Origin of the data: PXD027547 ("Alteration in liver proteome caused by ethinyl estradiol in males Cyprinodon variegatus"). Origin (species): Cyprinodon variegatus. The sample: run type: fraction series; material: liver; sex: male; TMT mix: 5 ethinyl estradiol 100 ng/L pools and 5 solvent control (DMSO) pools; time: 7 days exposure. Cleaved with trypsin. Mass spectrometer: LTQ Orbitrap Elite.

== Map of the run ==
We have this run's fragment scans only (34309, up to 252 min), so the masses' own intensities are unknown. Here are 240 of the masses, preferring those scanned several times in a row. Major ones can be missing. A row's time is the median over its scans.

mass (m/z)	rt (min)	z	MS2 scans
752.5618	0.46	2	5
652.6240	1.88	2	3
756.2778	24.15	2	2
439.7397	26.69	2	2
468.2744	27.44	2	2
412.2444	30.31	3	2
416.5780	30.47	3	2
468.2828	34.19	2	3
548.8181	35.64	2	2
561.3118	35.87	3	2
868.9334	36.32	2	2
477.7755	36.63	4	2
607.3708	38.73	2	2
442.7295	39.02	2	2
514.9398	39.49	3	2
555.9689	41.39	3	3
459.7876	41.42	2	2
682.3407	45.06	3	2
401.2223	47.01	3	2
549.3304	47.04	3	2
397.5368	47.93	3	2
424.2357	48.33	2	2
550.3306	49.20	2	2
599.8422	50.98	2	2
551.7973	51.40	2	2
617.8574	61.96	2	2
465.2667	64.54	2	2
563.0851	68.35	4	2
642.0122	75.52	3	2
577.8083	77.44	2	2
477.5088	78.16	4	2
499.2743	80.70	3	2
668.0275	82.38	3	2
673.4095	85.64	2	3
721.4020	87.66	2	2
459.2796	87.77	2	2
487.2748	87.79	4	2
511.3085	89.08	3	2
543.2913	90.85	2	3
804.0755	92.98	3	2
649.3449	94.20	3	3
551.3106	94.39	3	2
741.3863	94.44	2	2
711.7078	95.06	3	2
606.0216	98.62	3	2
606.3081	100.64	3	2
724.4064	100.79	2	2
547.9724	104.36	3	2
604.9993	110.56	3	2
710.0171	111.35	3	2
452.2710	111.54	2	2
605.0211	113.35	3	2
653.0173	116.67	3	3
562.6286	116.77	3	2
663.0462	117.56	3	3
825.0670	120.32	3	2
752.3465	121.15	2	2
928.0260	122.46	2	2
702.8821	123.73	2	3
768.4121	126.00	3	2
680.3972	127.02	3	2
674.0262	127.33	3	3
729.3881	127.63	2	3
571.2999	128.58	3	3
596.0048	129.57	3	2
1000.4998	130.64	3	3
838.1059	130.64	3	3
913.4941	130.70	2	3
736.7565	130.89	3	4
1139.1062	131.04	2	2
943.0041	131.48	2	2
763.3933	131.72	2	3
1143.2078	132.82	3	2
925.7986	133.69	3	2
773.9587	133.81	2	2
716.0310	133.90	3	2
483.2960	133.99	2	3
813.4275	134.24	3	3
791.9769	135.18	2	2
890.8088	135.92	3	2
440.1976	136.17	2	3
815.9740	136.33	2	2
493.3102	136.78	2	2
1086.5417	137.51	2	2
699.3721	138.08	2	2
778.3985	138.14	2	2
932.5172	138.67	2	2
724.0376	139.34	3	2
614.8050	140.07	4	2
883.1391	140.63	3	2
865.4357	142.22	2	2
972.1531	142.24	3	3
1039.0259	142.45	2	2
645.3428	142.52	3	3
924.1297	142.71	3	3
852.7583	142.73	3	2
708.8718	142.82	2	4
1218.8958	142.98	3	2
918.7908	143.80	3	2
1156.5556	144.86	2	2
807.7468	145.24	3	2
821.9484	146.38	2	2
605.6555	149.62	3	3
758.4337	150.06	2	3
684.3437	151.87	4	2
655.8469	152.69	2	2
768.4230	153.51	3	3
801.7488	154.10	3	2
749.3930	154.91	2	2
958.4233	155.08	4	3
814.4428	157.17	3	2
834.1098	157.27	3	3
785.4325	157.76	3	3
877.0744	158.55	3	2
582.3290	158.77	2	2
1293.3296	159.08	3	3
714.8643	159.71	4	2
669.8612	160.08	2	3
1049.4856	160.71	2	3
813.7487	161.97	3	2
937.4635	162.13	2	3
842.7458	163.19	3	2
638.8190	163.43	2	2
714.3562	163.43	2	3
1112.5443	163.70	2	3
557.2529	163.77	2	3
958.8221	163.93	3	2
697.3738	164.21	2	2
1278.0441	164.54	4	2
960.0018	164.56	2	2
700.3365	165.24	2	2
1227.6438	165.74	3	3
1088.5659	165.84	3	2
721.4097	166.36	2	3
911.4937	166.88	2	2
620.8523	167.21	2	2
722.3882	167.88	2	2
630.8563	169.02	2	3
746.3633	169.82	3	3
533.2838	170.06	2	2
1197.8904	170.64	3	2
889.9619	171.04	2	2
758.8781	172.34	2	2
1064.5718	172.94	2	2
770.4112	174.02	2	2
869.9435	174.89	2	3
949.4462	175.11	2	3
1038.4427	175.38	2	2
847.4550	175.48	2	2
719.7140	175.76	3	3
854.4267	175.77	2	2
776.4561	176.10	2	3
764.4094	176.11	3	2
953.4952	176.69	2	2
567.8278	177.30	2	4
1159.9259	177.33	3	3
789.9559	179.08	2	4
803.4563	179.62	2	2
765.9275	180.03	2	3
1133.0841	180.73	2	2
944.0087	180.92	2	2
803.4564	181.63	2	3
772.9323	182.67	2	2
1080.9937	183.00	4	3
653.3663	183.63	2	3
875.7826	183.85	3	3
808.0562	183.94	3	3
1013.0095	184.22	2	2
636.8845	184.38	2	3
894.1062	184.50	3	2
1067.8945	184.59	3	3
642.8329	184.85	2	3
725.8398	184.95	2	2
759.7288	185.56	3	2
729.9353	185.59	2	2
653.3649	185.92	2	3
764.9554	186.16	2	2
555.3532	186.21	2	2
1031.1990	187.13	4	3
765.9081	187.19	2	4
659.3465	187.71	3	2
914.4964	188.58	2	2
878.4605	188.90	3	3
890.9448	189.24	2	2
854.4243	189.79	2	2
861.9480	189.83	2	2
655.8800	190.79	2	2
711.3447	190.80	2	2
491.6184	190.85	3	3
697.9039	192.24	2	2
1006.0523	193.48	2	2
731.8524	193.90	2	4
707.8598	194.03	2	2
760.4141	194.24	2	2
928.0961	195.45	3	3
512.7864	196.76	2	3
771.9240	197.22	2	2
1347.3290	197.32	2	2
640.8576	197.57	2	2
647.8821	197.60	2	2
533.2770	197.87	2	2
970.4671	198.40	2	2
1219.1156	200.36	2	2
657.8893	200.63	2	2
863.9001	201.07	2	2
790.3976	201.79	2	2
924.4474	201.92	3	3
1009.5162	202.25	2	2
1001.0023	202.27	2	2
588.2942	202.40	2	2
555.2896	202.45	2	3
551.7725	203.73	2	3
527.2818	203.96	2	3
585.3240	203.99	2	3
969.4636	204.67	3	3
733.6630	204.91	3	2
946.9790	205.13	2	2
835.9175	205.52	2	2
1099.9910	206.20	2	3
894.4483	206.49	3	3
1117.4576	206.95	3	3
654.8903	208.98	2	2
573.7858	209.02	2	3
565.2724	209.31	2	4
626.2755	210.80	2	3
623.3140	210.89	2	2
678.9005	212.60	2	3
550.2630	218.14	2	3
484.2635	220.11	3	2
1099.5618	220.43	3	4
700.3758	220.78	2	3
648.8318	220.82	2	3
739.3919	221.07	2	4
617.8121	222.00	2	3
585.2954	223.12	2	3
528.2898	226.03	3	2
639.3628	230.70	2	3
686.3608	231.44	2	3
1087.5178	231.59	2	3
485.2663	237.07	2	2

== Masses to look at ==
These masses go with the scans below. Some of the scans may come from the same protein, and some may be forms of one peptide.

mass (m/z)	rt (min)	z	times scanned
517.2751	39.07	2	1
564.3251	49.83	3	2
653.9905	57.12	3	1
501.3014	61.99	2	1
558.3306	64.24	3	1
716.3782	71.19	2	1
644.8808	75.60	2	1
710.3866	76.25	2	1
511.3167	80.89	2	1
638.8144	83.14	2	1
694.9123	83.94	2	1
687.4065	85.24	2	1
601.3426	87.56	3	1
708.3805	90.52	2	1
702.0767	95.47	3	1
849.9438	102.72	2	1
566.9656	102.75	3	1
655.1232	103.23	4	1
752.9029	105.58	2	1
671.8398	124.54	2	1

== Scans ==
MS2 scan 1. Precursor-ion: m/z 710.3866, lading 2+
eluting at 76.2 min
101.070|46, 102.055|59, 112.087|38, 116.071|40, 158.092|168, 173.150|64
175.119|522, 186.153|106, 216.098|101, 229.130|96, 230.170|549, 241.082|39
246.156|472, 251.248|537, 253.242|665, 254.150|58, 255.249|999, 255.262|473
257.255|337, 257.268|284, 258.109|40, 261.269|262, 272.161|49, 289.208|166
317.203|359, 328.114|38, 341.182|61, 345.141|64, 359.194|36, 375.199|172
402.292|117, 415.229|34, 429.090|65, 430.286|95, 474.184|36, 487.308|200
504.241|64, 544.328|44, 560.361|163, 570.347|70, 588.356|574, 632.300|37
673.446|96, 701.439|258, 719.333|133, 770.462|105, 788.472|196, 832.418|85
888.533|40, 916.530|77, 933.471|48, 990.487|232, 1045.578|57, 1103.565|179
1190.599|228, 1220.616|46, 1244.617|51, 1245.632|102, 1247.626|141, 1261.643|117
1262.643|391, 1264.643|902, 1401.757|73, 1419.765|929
Best hit: (tmt)-SLGTISQEEAR
Reliability: 99%
What each peak is: 1419.765: p, 588.356: b4, 230.170: cleaved tag, 175.119: y1, 246.156: y2, 317.203: b1, 701.439: b5, 990.487: y9, 487.308: b3, 788.472: b6, 1103.565: y10, 375.199: y3, 158.092: y1-NH3, 289.208: a1, 560.361: a4, 719.333: y6, 402.292: a2, 770.462: b6-H2O, 229.130: y2-NH3, 673.446: a5, 430.286: b2, 832.418: y7, 916.530: b7, 570.347: b4-H2O, 504.241: y4, 345.141: internal SQE, 102.055: Imm-E, 254.150: internal LGT-H2O, 1045.578: b8, 272.161: internal LGT, 933.471: y8, 101.070: Imm-Q, 888.533: a7, 112.087: Imm-R-NH3, 632.300: y5, 359.194: internal GTIS, 474.184: internal SQEE

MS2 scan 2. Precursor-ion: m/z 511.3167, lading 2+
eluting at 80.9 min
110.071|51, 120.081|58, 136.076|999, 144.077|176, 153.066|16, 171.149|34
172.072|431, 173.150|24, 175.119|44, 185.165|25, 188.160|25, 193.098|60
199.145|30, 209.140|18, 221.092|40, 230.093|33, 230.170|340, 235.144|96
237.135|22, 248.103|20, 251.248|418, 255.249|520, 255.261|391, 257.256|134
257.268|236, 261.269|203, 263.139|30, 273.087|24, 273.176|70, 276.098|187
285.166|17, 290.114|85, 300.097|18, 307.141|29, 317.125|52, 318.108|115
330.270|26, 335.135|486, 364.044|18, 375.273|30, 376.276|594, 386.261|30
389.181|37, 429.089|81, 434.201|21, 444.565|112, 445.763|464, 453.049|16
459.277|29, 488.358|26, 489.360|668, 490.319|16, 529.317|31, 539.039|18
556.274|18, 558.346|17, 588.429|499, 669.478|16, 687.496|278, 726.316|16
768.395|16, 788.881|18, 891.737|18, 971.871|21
Best hit: NGYVVLK(tmt)
Reliability: 95%
What each peak is: 136.076: Imm-Y, 489.360: y2, 376.276: y1, 588.429: y3, 335.135: b3, 172.072: b2, 230.170: cleaved tag, 687.496: y4, 144.077: a2, 318.108: b3-NH3, 235.144: internal YV-CO, 193.098: internal GY-CO, 317.125: b3-H2O, 221.092: internal GY, 171.149: internal VV-CO, 199.145: internal VV, 263.139: internal YV, 307.141: a3, 434.201: b4

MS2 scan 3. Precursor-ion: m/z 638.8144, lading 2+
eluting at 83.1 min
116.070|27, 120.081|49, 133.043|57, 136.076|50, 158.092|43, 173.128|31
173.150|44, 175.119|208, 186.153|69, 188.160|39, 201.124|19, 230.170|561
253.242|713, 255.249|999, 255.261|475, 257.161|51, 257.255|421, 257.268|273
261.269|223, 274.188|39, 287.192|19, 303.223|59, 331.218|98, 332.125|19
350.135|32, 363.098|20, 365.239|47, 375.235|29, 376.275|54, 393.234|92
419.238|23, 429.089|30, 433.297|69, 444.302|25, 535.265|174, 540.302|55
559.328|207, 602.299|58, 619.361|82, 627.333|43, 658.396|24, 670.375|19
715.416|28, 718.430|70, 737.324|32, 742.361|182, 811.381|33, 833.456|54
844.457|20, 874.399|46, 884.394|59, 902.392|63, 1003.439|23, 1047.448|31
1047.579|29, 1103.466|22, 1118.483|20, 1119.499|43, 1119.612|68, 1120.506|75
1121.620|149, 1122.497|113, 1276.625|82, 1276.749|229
Best hit: (tmt)-YFSN(deam)C(cam)TVR
Reliability: 99%
What each peak is: 230.170: cleaved tag, 175.119: y1, 742.361: b4, 535.265: y4, 393.234: b1, 1276.625: p, 902.392: b5, 884.394: y7, 133.043: Imm-C(cam), 540.302: b2, 257.161: y2-NH3, 136.076: Imm-Y, 120.081: Imm-F, 365.239: a1, 874.399: a5, 627.333: b3, 158.092: y1-NH3, 274.188: y2, 737.324: y6, 375.235: y3, 1003.439: b6

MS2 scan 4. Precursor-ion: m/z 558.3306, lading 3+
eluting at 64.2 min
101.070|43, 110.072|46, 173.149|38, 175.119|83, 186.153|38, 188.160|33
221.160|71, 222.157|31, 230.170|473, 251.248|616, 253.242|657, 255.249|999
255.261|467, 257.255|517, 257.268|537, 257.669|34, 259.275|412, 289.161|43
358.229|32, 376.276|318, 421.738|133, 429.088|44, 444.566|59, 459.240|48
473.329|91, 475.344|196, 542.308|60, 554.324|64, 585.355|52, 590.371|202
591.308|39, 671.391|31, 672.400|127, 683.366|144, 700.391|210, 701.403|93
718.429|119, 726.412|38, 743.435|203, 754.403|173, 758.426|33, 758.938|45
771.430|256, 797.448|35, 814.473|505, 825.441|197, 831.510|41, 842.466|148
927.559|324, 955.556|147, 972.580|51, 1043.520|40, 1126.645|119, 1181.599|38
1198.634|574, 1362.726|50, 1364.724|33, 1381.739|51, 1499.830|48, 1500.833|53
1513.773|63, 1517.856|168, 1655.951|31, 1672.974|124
Best hit: (tmt)-QRGEAALQDVK(tmt)
Reliability: 99%
What each peak is: 1198.634: b9, 814.473: a6, 230.170: cleaved tag, 927.559: a7, 376.276: y1, 771.430: b5, 700.391: b4, 743.435: a5, 590.371: y3, 825.441: b6-NH3, 475.344: y2, 754.403: b5-NH3, 842.466: b6, 955.556: b7, 683.366: b4-NH3, 421.738: b6^2+, 672.400: a4, 1672.974: p, 718.429: y4, 701.403: y4-NH3, 554.324: b3-NH3, 542.308: b8^2+, 101.070: Imm-Q, 831.510: y5, 591.308: b9-NH3^2+, 257.669: b2^2+, 358.229: b1

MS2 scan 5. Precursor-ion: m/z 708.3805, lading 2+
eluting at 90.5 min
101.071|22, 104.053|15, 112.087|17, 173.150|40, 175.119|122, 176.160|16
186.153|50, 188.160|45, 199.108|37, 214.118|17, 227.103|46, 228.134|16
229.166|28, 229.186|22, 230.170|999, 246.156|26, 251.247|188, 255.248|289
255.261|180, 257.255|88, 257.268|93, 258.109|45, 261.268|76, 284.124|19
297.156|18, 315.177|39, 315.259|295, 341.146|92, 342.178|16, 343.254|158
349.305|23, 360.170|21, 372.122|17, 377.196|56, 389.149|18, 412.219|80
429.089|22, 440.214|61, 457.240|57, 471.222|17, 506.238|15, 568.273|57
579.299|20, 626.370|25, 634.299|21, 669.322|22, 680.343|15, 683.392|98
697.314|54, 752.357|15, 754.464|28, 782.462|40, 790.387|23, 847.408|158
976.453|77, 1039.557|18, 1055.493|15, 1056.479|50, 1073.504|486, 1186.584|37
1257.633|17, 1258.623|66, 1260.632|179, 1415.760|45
Best hit: (tmt)-IPEGGVQEMAR
Reliability: 99%
What each peak is: 230.170: cleaved tag, 1073.504: y10, 315.259: a1, 847.408: y8, 343.254: b1, 175.119: y1, 683.392: b5, 341.146: internal PEGG, 976.453: y9, 440.214: internal PEGGV, 568.273: internal PEGGVQ, 377.196: y3, 1056.479: y10-NH3, 1415.760: p, 782.462: b6, 754.464: a6, 246.156: y2, 626.370: b4, 790.387: y7, 101.071: Imm-Q, 634.299: y5, 360.170: y3-NH3, 284.124: internal PEG, 1039.557: b8, 389.149: internal QEM, 112.087: Imm-R-NH3, 214.118: internal GGV, 342.178: internal GGVQ, 104.053: Imm-M, 506.238: y4, 1055.493: y10-H2O

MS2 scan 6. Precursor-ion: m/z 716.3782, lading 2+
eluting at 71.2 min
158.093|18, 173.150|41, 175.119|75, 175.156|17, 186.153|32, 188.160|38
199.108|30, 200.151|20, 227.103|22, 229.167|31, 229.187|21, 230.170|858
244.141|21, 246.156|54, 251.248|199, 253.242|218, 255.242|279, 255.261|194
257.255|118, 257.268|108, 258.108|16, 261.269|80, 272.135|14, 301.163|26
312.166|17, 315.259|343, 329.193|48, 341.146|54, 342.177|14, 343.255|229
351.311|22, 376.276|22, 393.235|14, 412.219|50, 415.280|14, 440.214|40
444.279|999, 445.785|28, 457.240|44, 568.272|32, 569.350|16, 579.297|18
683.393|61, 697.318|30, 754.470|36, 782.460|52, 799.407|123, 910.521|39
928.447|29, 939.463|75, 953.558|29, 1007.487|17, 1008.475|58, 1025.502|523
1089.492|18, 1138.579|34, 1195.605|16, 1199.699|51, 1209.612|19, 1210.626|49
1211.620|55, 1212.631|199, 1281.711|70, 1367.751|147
Compared with scan 5, the neutral mass is about 16.00 Da heavier. The peaks in common include that scan's b1, b5, b6, y1 and y2. Shifted by that mass: that scan's y10 to 1089.492.
Best hit: (tmt)-IPEGGVQEM(ox)AR
Reliability: 90%
What each peak is: 230.170: cleaved tag, 1025.502: y10-CH4SO, 315.259: a1, 343.255: b1, 799.407: y8-CH4SO, 175.119: y1, 683.393: b5, 246.156: y2, 782.460: b6, 329.193: y3-CH4SO, 910.521: b7, 754.470: a6, 928.447: y9-CH4SO, 158.093: y1-NH3, 1089.492: y10, 569.350: b3

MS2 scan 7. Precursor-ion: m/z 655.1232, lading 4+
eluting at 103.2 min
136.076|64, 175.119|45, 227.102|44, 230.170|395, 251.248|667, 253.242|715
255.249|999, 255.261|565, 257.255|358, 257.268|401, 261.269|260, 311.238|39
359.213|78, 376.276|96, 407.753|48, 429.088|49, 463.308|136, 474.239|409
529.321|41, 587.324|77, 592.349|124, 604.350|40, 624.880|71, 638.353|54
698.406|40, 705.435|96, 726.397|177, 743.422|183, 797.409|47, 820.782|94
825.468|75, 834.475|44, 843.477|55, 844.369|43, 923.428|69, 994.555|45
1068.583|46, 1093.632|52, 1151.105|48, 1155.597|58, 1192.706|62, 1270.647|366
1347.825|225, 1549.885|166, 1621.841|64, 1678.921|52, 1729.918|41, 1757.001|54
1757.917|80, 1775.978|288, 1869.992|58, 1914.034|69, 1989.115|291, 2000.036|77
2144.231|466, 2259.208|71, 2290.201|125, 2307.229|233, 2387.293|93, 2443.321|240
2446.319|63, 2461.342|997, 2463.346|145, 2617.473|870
Best hit: (tmt)-EDLRVPESDVGK(tmt)EIESK(tmt)
Reliability: 99%
What each peak is: 2617.473: p, 2144.231: y15, 474.239: b2, 230.170: cleaved tag, 1270.647: b9, 1775.978: y12, 1347.825: y8, 743.422: b4, 726.397: b4-NH3, 1549.885: y10, 463.308: y2, 592.349: y3, 376.276: y1, 705.435: y4, 359.213: b1, 587.324: b3, 825.468: b5-NH3, 624.880: y7^2+, 638.353: b13^3+, 1678.921: y11, 1068.583: b7, 834.475: y5

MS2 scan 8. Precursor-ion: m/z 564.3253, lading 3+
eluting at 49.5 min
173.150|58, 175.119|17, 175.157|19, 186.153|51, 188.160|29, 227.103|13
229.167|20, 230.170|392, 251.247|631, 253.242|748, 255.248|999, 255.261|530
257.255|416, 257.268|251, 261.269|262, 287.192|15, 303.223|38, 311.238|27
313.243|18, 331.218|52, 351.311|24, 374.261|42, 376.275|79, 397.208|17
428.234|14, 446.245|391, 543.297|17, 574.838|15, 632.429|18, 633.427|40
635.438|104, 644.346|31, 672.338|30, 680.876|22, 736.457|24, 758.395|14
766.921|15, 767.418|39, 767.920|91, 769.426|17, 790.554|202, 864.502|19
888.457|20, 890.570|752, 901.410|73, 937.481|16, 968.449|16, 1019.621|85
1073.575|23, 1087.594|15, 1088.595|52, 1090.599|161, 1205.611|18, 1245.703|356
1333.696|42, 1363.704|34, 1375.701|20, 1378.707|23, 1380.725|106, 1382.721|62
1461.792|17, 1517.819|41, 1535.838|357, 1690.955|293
Best hit: (tmt)-TDPENDGK(tmt)K(tmt)
Reliability: 99%
What each peak is: 230.170: cleaved tag, 446.245: b2, 1690.955: p, 790.554: y3, 1019.621: y5, 376.275: y1, 901.410: b6, 331.218: b1, 303.223: a1, 644.346: a4, 672.338: b4, 680.876: y8^2+, 543.297: b3, 574.838: y6^2+, 428.234: b2-H2O

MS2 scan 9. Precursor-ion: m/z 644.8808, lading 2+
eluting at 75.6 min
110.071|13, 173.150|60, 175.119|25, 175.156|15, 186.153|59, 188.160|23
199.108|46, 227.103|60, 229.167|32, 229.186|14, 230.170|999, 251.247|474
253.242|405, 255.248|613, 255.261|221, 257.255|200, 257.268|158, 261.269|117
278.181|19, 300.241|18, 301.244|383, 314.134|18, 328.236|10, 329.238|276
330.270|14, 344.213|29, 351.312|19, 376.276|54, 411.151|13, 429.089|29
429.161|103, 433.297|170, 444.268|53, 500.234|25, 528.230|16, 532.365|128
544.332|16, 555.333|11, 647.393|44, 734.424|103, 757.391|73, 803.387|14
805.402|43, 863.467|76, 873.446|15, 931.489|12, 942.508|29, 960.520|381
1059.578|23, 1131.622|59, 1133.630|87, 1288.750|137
Best hit: (tmt)-VPESDVGK(tmt)
Reliability: 99%
What each peak is: 230.170: cleaved tag, 301.244: a1, 960.520: y7, 329.238: b1, 433.297: y2, 1288.750: p, 532.365: y3, 429.161: internal PESD, 734.424: y5, 863.467: y6, 757.391: b5, 376.276: y1, 647.393: y4, 942.508: y7-H2O, 314.134: internal PES, 528.230: internal PESDV, 555.333: b3

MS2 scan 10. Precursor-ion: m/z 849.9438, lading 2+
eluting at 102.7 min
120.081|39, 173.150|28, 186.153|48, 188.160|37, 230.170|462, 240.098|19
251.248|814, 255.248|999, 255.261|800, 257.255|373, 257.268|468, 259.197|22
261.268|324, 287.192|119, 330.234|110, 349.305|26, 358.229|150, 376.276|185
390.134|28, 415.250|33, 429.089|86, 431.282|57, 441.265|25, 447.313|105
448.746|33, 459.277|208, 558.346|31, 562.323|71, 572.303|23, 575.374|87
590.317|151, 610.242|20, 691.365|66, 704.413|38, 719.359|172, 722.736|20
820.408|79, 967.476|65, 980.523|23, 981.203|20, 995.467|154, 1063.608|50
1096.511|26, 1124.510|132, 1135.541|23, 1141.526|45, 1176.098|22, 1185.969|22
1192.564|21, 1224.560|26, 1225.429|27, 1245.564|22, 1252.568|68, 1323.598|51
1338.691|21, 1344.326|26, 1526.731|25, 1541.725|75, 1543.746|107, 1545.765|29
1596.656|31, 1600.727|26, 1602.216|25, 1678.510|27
Best hit: (tmt)-GATMEEFEQAK(tmt)
Reliability: 99%
What each peak is: 230.170: cleaved tag, 459.277: b3, 376.276: y1, 719.359: b5, 995.467: b7, 590.317: b4, 358.229: b2, 1124.510: b8, 287.192: b1, 330.234: a2, 447.313: y2, 575.374: y3, 562.323: a4, 1252.568: b9, 691.365: a5, 967.476: a7, 431.282: a3, 1323.598: b10, 120.081: Imm-F, 704.413: y4, 558.346: y3-NH3, 390.134: internal MEE, 1096.511: a8, 441.265: b3-H2O, 980.523: y6, 572.303: b4-H2O, 259.197: a1

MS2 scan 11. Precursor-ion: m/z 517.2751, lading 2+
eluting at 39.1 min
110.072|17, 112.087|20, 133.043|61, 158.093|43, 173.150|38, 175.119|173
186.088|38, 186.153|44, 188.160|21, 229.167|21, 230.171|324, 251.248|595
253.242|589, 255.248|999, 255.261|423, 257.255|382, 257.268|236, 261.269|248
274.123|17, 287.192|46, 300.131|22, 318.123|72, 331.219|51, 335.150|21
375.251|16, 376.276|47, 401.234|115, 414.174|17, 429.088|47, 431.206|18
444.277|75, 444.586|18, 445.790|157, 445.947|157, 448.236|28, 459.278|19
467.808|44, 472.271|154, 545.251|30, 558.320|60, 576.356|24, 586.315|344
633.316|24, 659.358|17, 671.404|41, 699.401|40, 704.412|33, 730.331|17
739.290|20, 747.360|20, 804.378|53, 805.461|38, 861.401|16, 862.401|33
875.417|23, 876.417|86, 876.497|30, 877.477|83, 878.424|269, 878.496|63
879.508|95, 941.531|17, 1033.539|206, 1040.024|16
Best hit: (tmt)-GNANLC(cam)R
Reliability: 99%
What each peak is: 586.315: b4, 230.171: cleaved tag, 1033.539: p, 175.119: y1, 472.271: b3, 401.234: b2, 444.277: a3, 318.123: y2-NH3, 133.043: Imm-C(cam), 558.320: a4, 287.192: b1, 158.093: y1-NH3, 671.404: a5, 699.401: b5, 545.251: y4-NH3, 448.236: y3, 633.316: y5, 335.150: y2, 747.360: y6, 112.087: Imm-R-NH3, 431.206: y3-NH3, 730.331: y6-NH3

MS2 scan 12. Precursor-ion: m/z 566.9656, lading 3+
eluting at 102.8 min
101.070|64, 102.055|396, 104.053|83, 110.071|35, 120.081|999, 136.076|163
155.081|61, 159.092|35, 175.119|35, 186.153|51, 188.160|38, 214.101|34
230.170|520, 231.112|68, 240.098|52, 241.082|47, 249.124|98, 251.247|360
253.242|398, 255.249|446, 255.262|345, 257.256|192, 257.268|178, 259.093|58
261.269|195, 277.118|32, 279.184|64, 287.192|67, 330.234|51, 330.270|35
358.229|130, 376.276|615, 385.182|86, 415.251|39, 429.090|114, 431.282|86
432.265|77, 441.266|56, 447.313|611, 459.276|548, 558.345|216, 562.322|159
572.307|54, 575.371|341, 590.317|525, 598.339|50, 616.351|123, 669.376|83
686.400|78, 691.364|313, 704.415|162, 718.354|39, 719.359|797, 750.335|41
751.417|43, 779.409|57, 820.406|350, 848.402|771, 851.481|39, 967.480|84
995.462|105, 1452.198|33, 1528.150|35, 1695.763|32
Same neutral mass as scan 10, in a different charge state and at about the same time. Recurring here: that scan's b3, b4, b5, b7, y1, y2, y3 and y4.
Best hit: (tmt)-GATMEEFEQAK(tmt)
Reliability: 99%
What each peak is: 120.081: Imm-F, 719.359: b5, 848.402: b6, 376.276: y1, 447.313: y2, 459.276: b3, 590.317: b4, 230.170: cleaved tag, 102.055: Imm-E, 820.406: a6, 575.371: y3, 691.364: a5, 558.345: y3-NH3, 704.415: y4, 562.322: a4, 358.229: b2, 995.462: b7, 249.124: internal EF-CO, 431.282: a3, 967.480: a7, 104.053: Imm-M, 686.400: y4-H2O, 287.192: b1, 101.070: Imm-Q, 259.093: internal EE, 441.266: b3-H2O, 572.307: b4-H2O, 330.234: a2, 241.082: internal EE-H2O, 851.481: y5, 277.118: internal EF

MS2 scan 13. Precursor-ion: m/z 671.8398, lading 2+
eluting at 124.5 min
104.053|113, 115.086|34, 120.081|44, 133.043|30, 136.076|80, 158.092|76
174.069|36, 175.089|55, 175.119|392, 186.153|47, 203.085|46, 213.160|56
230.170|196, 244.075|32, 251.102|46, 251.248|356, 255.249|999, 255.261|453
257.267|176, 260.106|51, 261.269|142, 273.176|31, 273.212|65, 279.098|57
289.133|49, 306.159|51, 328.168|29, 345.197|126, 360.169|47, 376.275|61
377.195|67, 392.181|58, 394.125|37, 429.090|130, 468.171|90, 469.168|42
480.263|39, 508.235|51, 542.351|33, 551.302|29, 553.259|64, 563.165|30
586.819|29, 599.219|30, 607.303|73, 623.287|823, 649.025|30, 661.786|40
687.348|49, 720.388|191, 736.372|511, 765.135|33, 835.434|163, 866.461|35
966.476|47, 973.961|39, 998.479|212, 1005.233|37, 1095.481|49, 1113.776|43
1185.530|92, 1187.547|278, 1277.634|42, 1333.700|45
Best hit: (tmt)-DYDIVMAMR
Reliability: 99%
What each peak is: 623.287: b3, 736.372: b4, 175.119: y1, 998.479: y8, 230.170: cleaved tag, 720.388: y6, 835.434: b5, 345.197: b1, 104.053: Imm-M, 136.076: Imm-Y, 158.092: y1-NH3, 607.303: y5, 377.195: y3, 392.181: internal YDI, 279.098: internal YD, 213.160: internal IV, 175.089: internal MA-CO, 306.159: y2, 508.235: y4, 289.133: y2-NH3, 360.169: y3-NH3, 966.476: b6, 203.085: internal MA, 251.102: internal YD-CO, 480.263: a2

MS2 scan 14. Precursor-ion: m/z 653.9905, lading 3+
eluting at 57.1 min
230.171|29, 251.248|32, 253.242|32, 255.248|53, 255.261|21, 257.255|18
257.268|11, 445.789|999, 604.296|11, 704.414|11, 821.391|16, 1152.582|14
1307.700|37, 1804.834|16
Best hit: (tmt)-VYC(cam)TETRPYNQGSR
Reliability: 60%
Alternative assignments: none of these (confidence 40%)
What each peak is: 230.171: cleaved tag, 821.391: y7, 604.296: y10^2+

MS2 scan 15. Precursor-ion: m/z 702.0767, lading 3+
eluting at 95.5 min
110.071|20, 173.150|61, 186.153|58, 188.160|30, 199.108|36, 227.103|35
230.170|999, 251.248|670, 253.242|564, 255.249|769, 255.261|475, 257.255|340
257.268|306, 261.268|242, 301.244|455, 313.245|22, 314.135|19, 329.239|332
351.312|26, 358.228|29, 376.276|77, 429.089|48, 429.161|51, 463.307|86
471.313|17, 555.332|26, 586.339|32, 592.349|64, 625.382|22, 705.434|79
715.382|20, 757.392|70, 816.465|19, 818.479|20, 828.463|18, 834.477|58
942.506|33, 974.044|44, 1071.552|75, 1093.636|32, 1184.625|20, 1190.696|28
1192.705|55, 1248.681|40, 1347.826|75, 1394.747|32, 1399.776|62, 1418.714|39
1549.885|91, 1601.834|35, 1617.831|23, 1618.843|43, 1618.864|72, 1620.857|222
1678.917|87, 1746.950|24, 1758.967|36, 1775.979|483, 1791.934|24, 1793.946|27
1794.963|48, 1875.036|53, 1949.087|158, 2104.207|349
Compared with scan 7, this peptide measures about 513.26 Da lighter. Recurring here: that scan's y2, y3, y4, y5, y8, y10, y11 and y12. Shifted by that mass: scan 7's b7 to 555.332 (b3 here), b9 to 757.392 (b5 here).
Best hit: (tmt)-VPESDVGK(tmt)EIESK(tmt)
Reliability: 99%
What each peak is: 230.170: cleaved tag, 1775.979: y12, 301.244: a1, 2104.207: p, 329.239: b1, 1549.885: y10, 1678.917: y11, 463.307: y2, 705.434: y4, 376.276: y1, 1347.826: y8, 757.392: b5, 592.349: y3, 1399.776: b9, 834.477: y5, 429.161: internal PESD, 1758.967: y12-NH3, 555.332: b3, 816.465: y5-H2O, 314.135: internal PES

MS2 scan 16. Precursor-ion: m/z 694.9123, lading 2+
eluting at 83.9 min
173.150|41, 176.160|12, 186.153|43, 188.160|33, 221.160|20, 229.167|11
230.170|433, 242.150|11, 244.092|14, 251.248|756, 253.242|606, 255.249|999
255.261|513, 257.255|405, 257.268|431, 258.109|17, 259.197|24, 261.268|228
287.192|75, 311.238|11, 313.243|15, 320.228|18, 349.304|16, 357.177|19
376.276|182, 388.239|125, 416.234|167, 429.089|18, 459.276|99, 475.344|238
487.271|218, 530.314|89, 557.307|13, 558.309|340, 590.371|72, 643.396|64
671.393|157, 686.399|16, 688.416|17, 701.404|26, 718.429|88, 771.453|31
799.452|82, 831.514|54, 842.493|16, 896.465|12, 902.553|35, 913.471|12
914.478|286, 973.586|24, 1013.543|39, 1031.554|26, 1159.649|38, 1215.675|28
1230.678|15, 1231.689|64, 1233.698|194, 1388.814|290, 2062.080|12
Relative to scan 4, the neutral mass is about 284.16 Da lighter. Shared peaks include scan 4's y1, y2, y3, y4 and y5. Shifted by that mass: that scan's b4 to 416.234 (b2 here), b5 to 487.271 (b3 here), b6 to 558.309 (b4 here), b7 to 671.393 (b5 here), b9 to 914.478 (b7 here).
Best hit: (tmt)-GEAALQDVK(tmt)
Reliability: 99%
What each peak is: 230.170: cleaved tag, 558.309: b4, 1388.814: p, 914.478: b7, 475.344: y2, 487.271: b3, 376.276: y1, 416.234: b2, 671.393: b5, 388.239: a2, 459.276: a3, 530.314: a4, 718.429: y4, 799.452: b6, 287.192: b1, 590.371: y3, 643.396: a5, 831.514: y5, 1013.543: b8, 902.553: y6, 771.453: a6, 701.404: y4-NH3, 973.586: y7, 259.197: a1, 357.177: internal LQD, 686.399: p-NH3^2+, 896.465: b7-H2O

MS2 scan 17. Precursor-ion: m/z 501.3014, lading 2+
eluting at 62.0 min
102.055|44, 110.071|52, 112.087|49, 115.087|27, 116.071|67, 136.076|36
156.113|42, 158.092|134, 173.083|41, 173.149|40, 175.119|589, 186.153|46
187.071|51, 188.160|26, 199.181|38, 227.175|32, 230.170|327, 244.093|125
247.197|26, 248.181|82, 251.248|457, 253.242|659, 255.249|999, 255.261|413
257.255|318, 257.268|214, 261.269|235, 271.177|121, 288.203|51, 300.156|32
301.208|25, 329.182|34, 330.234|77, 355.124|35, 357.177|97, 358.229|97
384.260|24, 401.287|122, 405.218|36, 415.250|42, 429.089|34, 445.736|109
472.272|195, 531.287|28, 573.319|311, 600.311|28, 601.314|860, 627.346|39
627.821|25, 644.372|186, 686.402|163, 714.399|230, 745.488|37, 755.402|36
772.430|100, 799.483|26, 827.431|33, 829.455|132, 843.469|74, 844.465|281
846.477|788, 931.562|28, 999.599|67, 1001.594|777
Best hit: (tmt)-QGGELLR
Reliability: 85%
Alternative assignments: none of these (confidence 15%)
What each peak is: 601.314: b4, 1001.594: p, 175.119: y1, 230.170: cleaved tag, 573.319: a4, 714.399: b5, 472.272: b3, 644.372: y6, 686.402: a5, 158.092: y1-NH3, 244.093: internal GGE, 401.287: y3, 271.177: y2-NH3, 357.177: internal GGEL, 358.229: b1, 330.234: a1, 288.203: y2, 112.087: Imm-R-NH3, 102.055: Imm-E, 415.250: b2, 627.346: y6-NH3, 300.156: internal GEL, 384.260: y3-NH3

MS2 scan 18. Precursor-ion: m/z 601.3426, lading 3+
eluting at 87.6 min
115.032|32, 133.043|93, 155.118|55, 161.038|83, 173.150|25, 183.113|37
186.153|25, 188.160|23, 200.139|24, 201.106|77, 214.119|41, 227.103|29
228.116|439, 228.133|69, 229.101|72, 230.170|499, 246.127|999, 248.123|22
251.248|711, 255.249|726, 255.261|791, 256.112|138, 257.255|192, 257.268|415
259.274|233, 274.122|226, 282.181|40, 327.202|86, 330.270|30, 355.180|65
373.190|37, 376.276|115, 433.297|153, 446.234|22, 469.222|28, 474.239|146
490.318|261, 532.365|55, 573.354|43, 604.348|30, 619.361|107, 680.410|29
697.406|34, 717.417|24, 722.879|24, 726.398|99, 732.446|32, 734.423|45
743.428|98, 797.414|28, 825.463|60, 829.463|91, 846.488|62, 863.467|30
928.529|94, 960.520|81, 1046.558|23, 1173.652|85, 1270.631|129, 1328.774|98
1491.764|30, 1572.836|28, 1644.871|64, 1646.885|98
Against scan 9, this peptide measures about 513.26 Da heavier. The peaks in common include that scan's y1, y2, y3, y5, y6 and y7.
Best hit: (tmt)-EDLRVPESDVGK(tmt)
Reliability: 90%
What each peak is: 230.170: cleaved tag, 433.297: y2, 474.239: b2, 376.276: y1, 726.398: b4-NH3, 743.428: b4, 1328.774: y10, 960.520: y7, 825.463: b5-NH3, 532.365: y3, 734.423: y5, 863.467: y6

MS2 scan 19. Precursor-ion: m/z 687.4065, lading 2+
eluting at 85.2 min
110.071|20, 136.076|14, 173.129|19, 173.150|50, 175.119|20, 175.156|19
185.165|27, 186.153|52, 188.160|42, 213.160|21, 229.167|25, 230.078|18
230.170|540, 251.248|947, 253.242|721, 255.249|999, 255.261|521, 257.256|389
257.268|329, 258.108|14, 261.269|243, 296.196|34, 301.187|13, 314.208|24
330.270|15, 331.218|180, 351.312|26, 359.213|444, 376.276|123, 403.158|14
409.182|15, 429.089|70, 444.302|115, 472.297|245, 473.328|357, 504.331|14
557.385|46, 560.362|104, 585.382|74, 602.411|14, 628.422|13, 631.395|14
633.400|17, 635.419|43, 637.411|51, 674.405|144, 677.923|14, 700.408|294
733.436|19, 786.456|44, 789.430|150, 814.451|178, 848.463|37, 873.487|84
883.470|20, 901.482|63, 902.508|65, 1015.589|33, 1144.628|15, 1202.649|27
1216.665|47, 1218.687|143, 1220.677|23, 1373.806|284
Best hit: (tmt)-ELIDNSPK(tmt)
Reliability: 99%
What each peak is: 230.170: cleaved tag, 359.213: b1, 473.328: y2, 700.408: b4, 1373.806: p, 472.297: b2, 331.218: a1, 814.451: b5, 789.430: y5, 674.405: y4, 376.276: y1, 444.302: a2, 560.362: y3, 873.487: a6, 585.382: b3, 902.508: y6, 901.482: b6, 557.385: a3, 786.456: a5, 1015.589: y7, 883.470: b6-H2O

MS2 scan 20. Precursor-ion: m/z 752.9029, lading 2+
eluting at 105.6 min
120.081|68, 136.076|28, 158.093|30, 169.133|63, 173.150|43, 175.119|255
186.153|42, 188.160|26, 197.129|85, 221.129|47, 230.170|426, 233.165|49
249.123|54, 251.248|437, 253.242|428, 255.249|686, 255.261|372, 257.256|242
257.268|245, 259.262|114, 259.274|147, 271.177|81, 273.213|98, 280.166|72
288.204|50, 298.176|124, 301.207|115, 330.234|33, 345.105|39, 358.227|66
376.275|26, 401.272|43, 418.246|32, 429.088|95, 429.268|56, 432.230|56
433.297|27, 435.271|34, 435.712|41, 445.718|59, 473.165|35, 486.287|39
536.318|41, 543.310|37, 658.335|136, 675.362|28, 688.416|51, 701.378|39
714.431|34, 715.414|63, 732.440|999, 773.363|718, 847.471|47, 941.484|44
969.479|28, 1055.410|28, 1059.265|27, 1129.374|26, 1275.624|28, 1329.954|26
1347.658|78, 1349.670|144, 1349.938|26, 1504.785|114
Best hit: (tmt)-AGAGGDDPVTFIR
Reliability: 99%
What each peak is: 732.440: y6, 773.363: b7, 230.170: cleaved tag, 175.119: y1, 658.335: b6, 298.176: internal PVT, 301.207: b1, 273.213: a1, 271.177: y2-NH3, 280.166: internal PVT-H2O, 120.081: Imm-F, 358.227: b2, 715.414: y6-NH3, 429.268: b3, 288.204: y2, 847.471: y7, 941.484: a9, 401.272: a3, 536.318: y4, 345.105: internal GGDD, 486.287: b4, 543.310: b5, 435.271: y3, 714.431: y6-H2O, 330.234: a2, 418.246: y3-NH3, 158.093: y1-NH3, 969.479: b9

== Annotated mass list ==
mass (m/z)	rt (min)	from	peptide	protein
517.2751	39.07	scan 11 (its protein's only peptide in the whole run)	(tmt)-GNANLC(cam)R	Ankyrin repeat and FYVE domain containing 1 (A0A3Q2D8V0) (rests on one peptide)
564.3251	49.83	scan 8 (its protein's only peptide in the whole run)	(tmt)-TDPENDGK(tmt)K(tmt)	STEAP family member 4 (A0A3Q2FQP2) (rests on one peptide)
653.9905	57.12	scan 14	(tmt)-VYC(cam)TETRPYNQGSR (uncertain)	MRI1, if the peptide is right
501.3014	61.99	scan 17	(tmt)-QGGELLR	Enoyl-CoA delta isomerase 2 (A0A3Q2DEZ3)
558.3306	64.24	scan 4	(tmt)-QRGEAALQDVK(tmt)	Dehydrogenase/reductase (SDR family) member 13b.1 (A0A3Q2DP90)
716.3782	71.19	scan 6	(tmt)-IPEGGVQEM(ox)AR	Enoyl-CoA delta isomerase 2 (A0A3Q2DEZ3)
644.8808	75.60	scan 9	(tmt)-VPESDVGK(tmt)	Eukaryotic translation initiation factor 5A (A0A3Q2D3X4)
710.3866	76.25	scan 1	(tmt)-SLGTISQEEAR	Enoyl-CoA delta isomerase 2 (A0A3Q2DEZ3)
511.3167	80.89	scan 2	NGYVVLK(tmt)	Eukaryotic translation initiation factor 5A (A0A3Q2D3X4)
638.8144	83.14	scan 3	(tmt)-YFSN(deam)C(cam)TVR	Dehydrogenase/reductase (SDR family) member 13b.1 (A0A3Q2DP90)
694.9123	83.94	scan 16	(tmt)-GEAALQDVK(tmt)	Dehydrogenase/reductase (SDR family) member 13b.1 (A0A3Q2DP90)
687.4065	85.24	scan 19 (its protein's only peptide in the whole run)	(tmt)-ELIDNSPK(tmt)	NADH dehydrogenase [ubiquinone] 1 beta subcomplex subunit 5, mitochondrial (A0A3Q2CLE3) (rests on one peptide)
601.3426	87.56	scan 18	(tmt)-EDLRVPESDVGK(tmt)	Eukaryotic translation initiation factor 5A (A0A3Q2D3X4)
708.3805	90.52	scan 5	(tmt)-IPEGGVQEMAR	Enoyl-CoA delta isomerase 2 (A0A3Q2DEZ3)
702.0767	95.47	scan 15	(tmt)-VPESDVGK(tmt)EIESK(tmt)	Eukaryotic translation initiation factor 5A (A0A3Q2D3X4)
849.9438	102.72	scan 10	(tmt)-GATMEEFEQAK(tmt)	Enoyl-CoA delta isomerase 2 (A0A3Q2DEZ3)
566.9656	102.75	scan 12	(tmt)-GATMEEFEQAK(tmt)	Enoyl-CoA delta isomerase 2 (A0A3Q2DEZ3)
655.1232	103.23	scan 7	(tmt)-EDLRVPESDVGK(tmt)EIESK(tmt)	Eukaryotic translation initiation factor 5A (A0A3Q2D3X4)
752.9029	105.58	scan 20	(tmt)-AGAGGDDPVTFIR	MRI1
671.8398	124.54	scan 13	(tmt)-DYDIVMAMR	Fatty acid synthase (A0A3Q2DDZ3)

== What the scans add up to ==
- Scans 1, 5, 6, 10, 12 and 17: 4 peptides of Enoyl-CoA delta isomerase 2 (A0A3Q2DEZ3). These scans cover residues 39-49, 100-110 and 211-228 of its 397 residues.
- Scans 2, 7, 9, 15 and 18: 5 peptides of Eukaryotic translation initiation factor 5A (A0A3Q2D3X4). These scans cover residues 29-35 and 111-127 of its 156 residues.
- Scans 3, 4 and 16: 3 peptides of Dehydrogenase/reductase (SDR family) member 13b.1 (A0A3Q2DP90). These scans cover residues 70-80 and 284-291 of its 316 residues.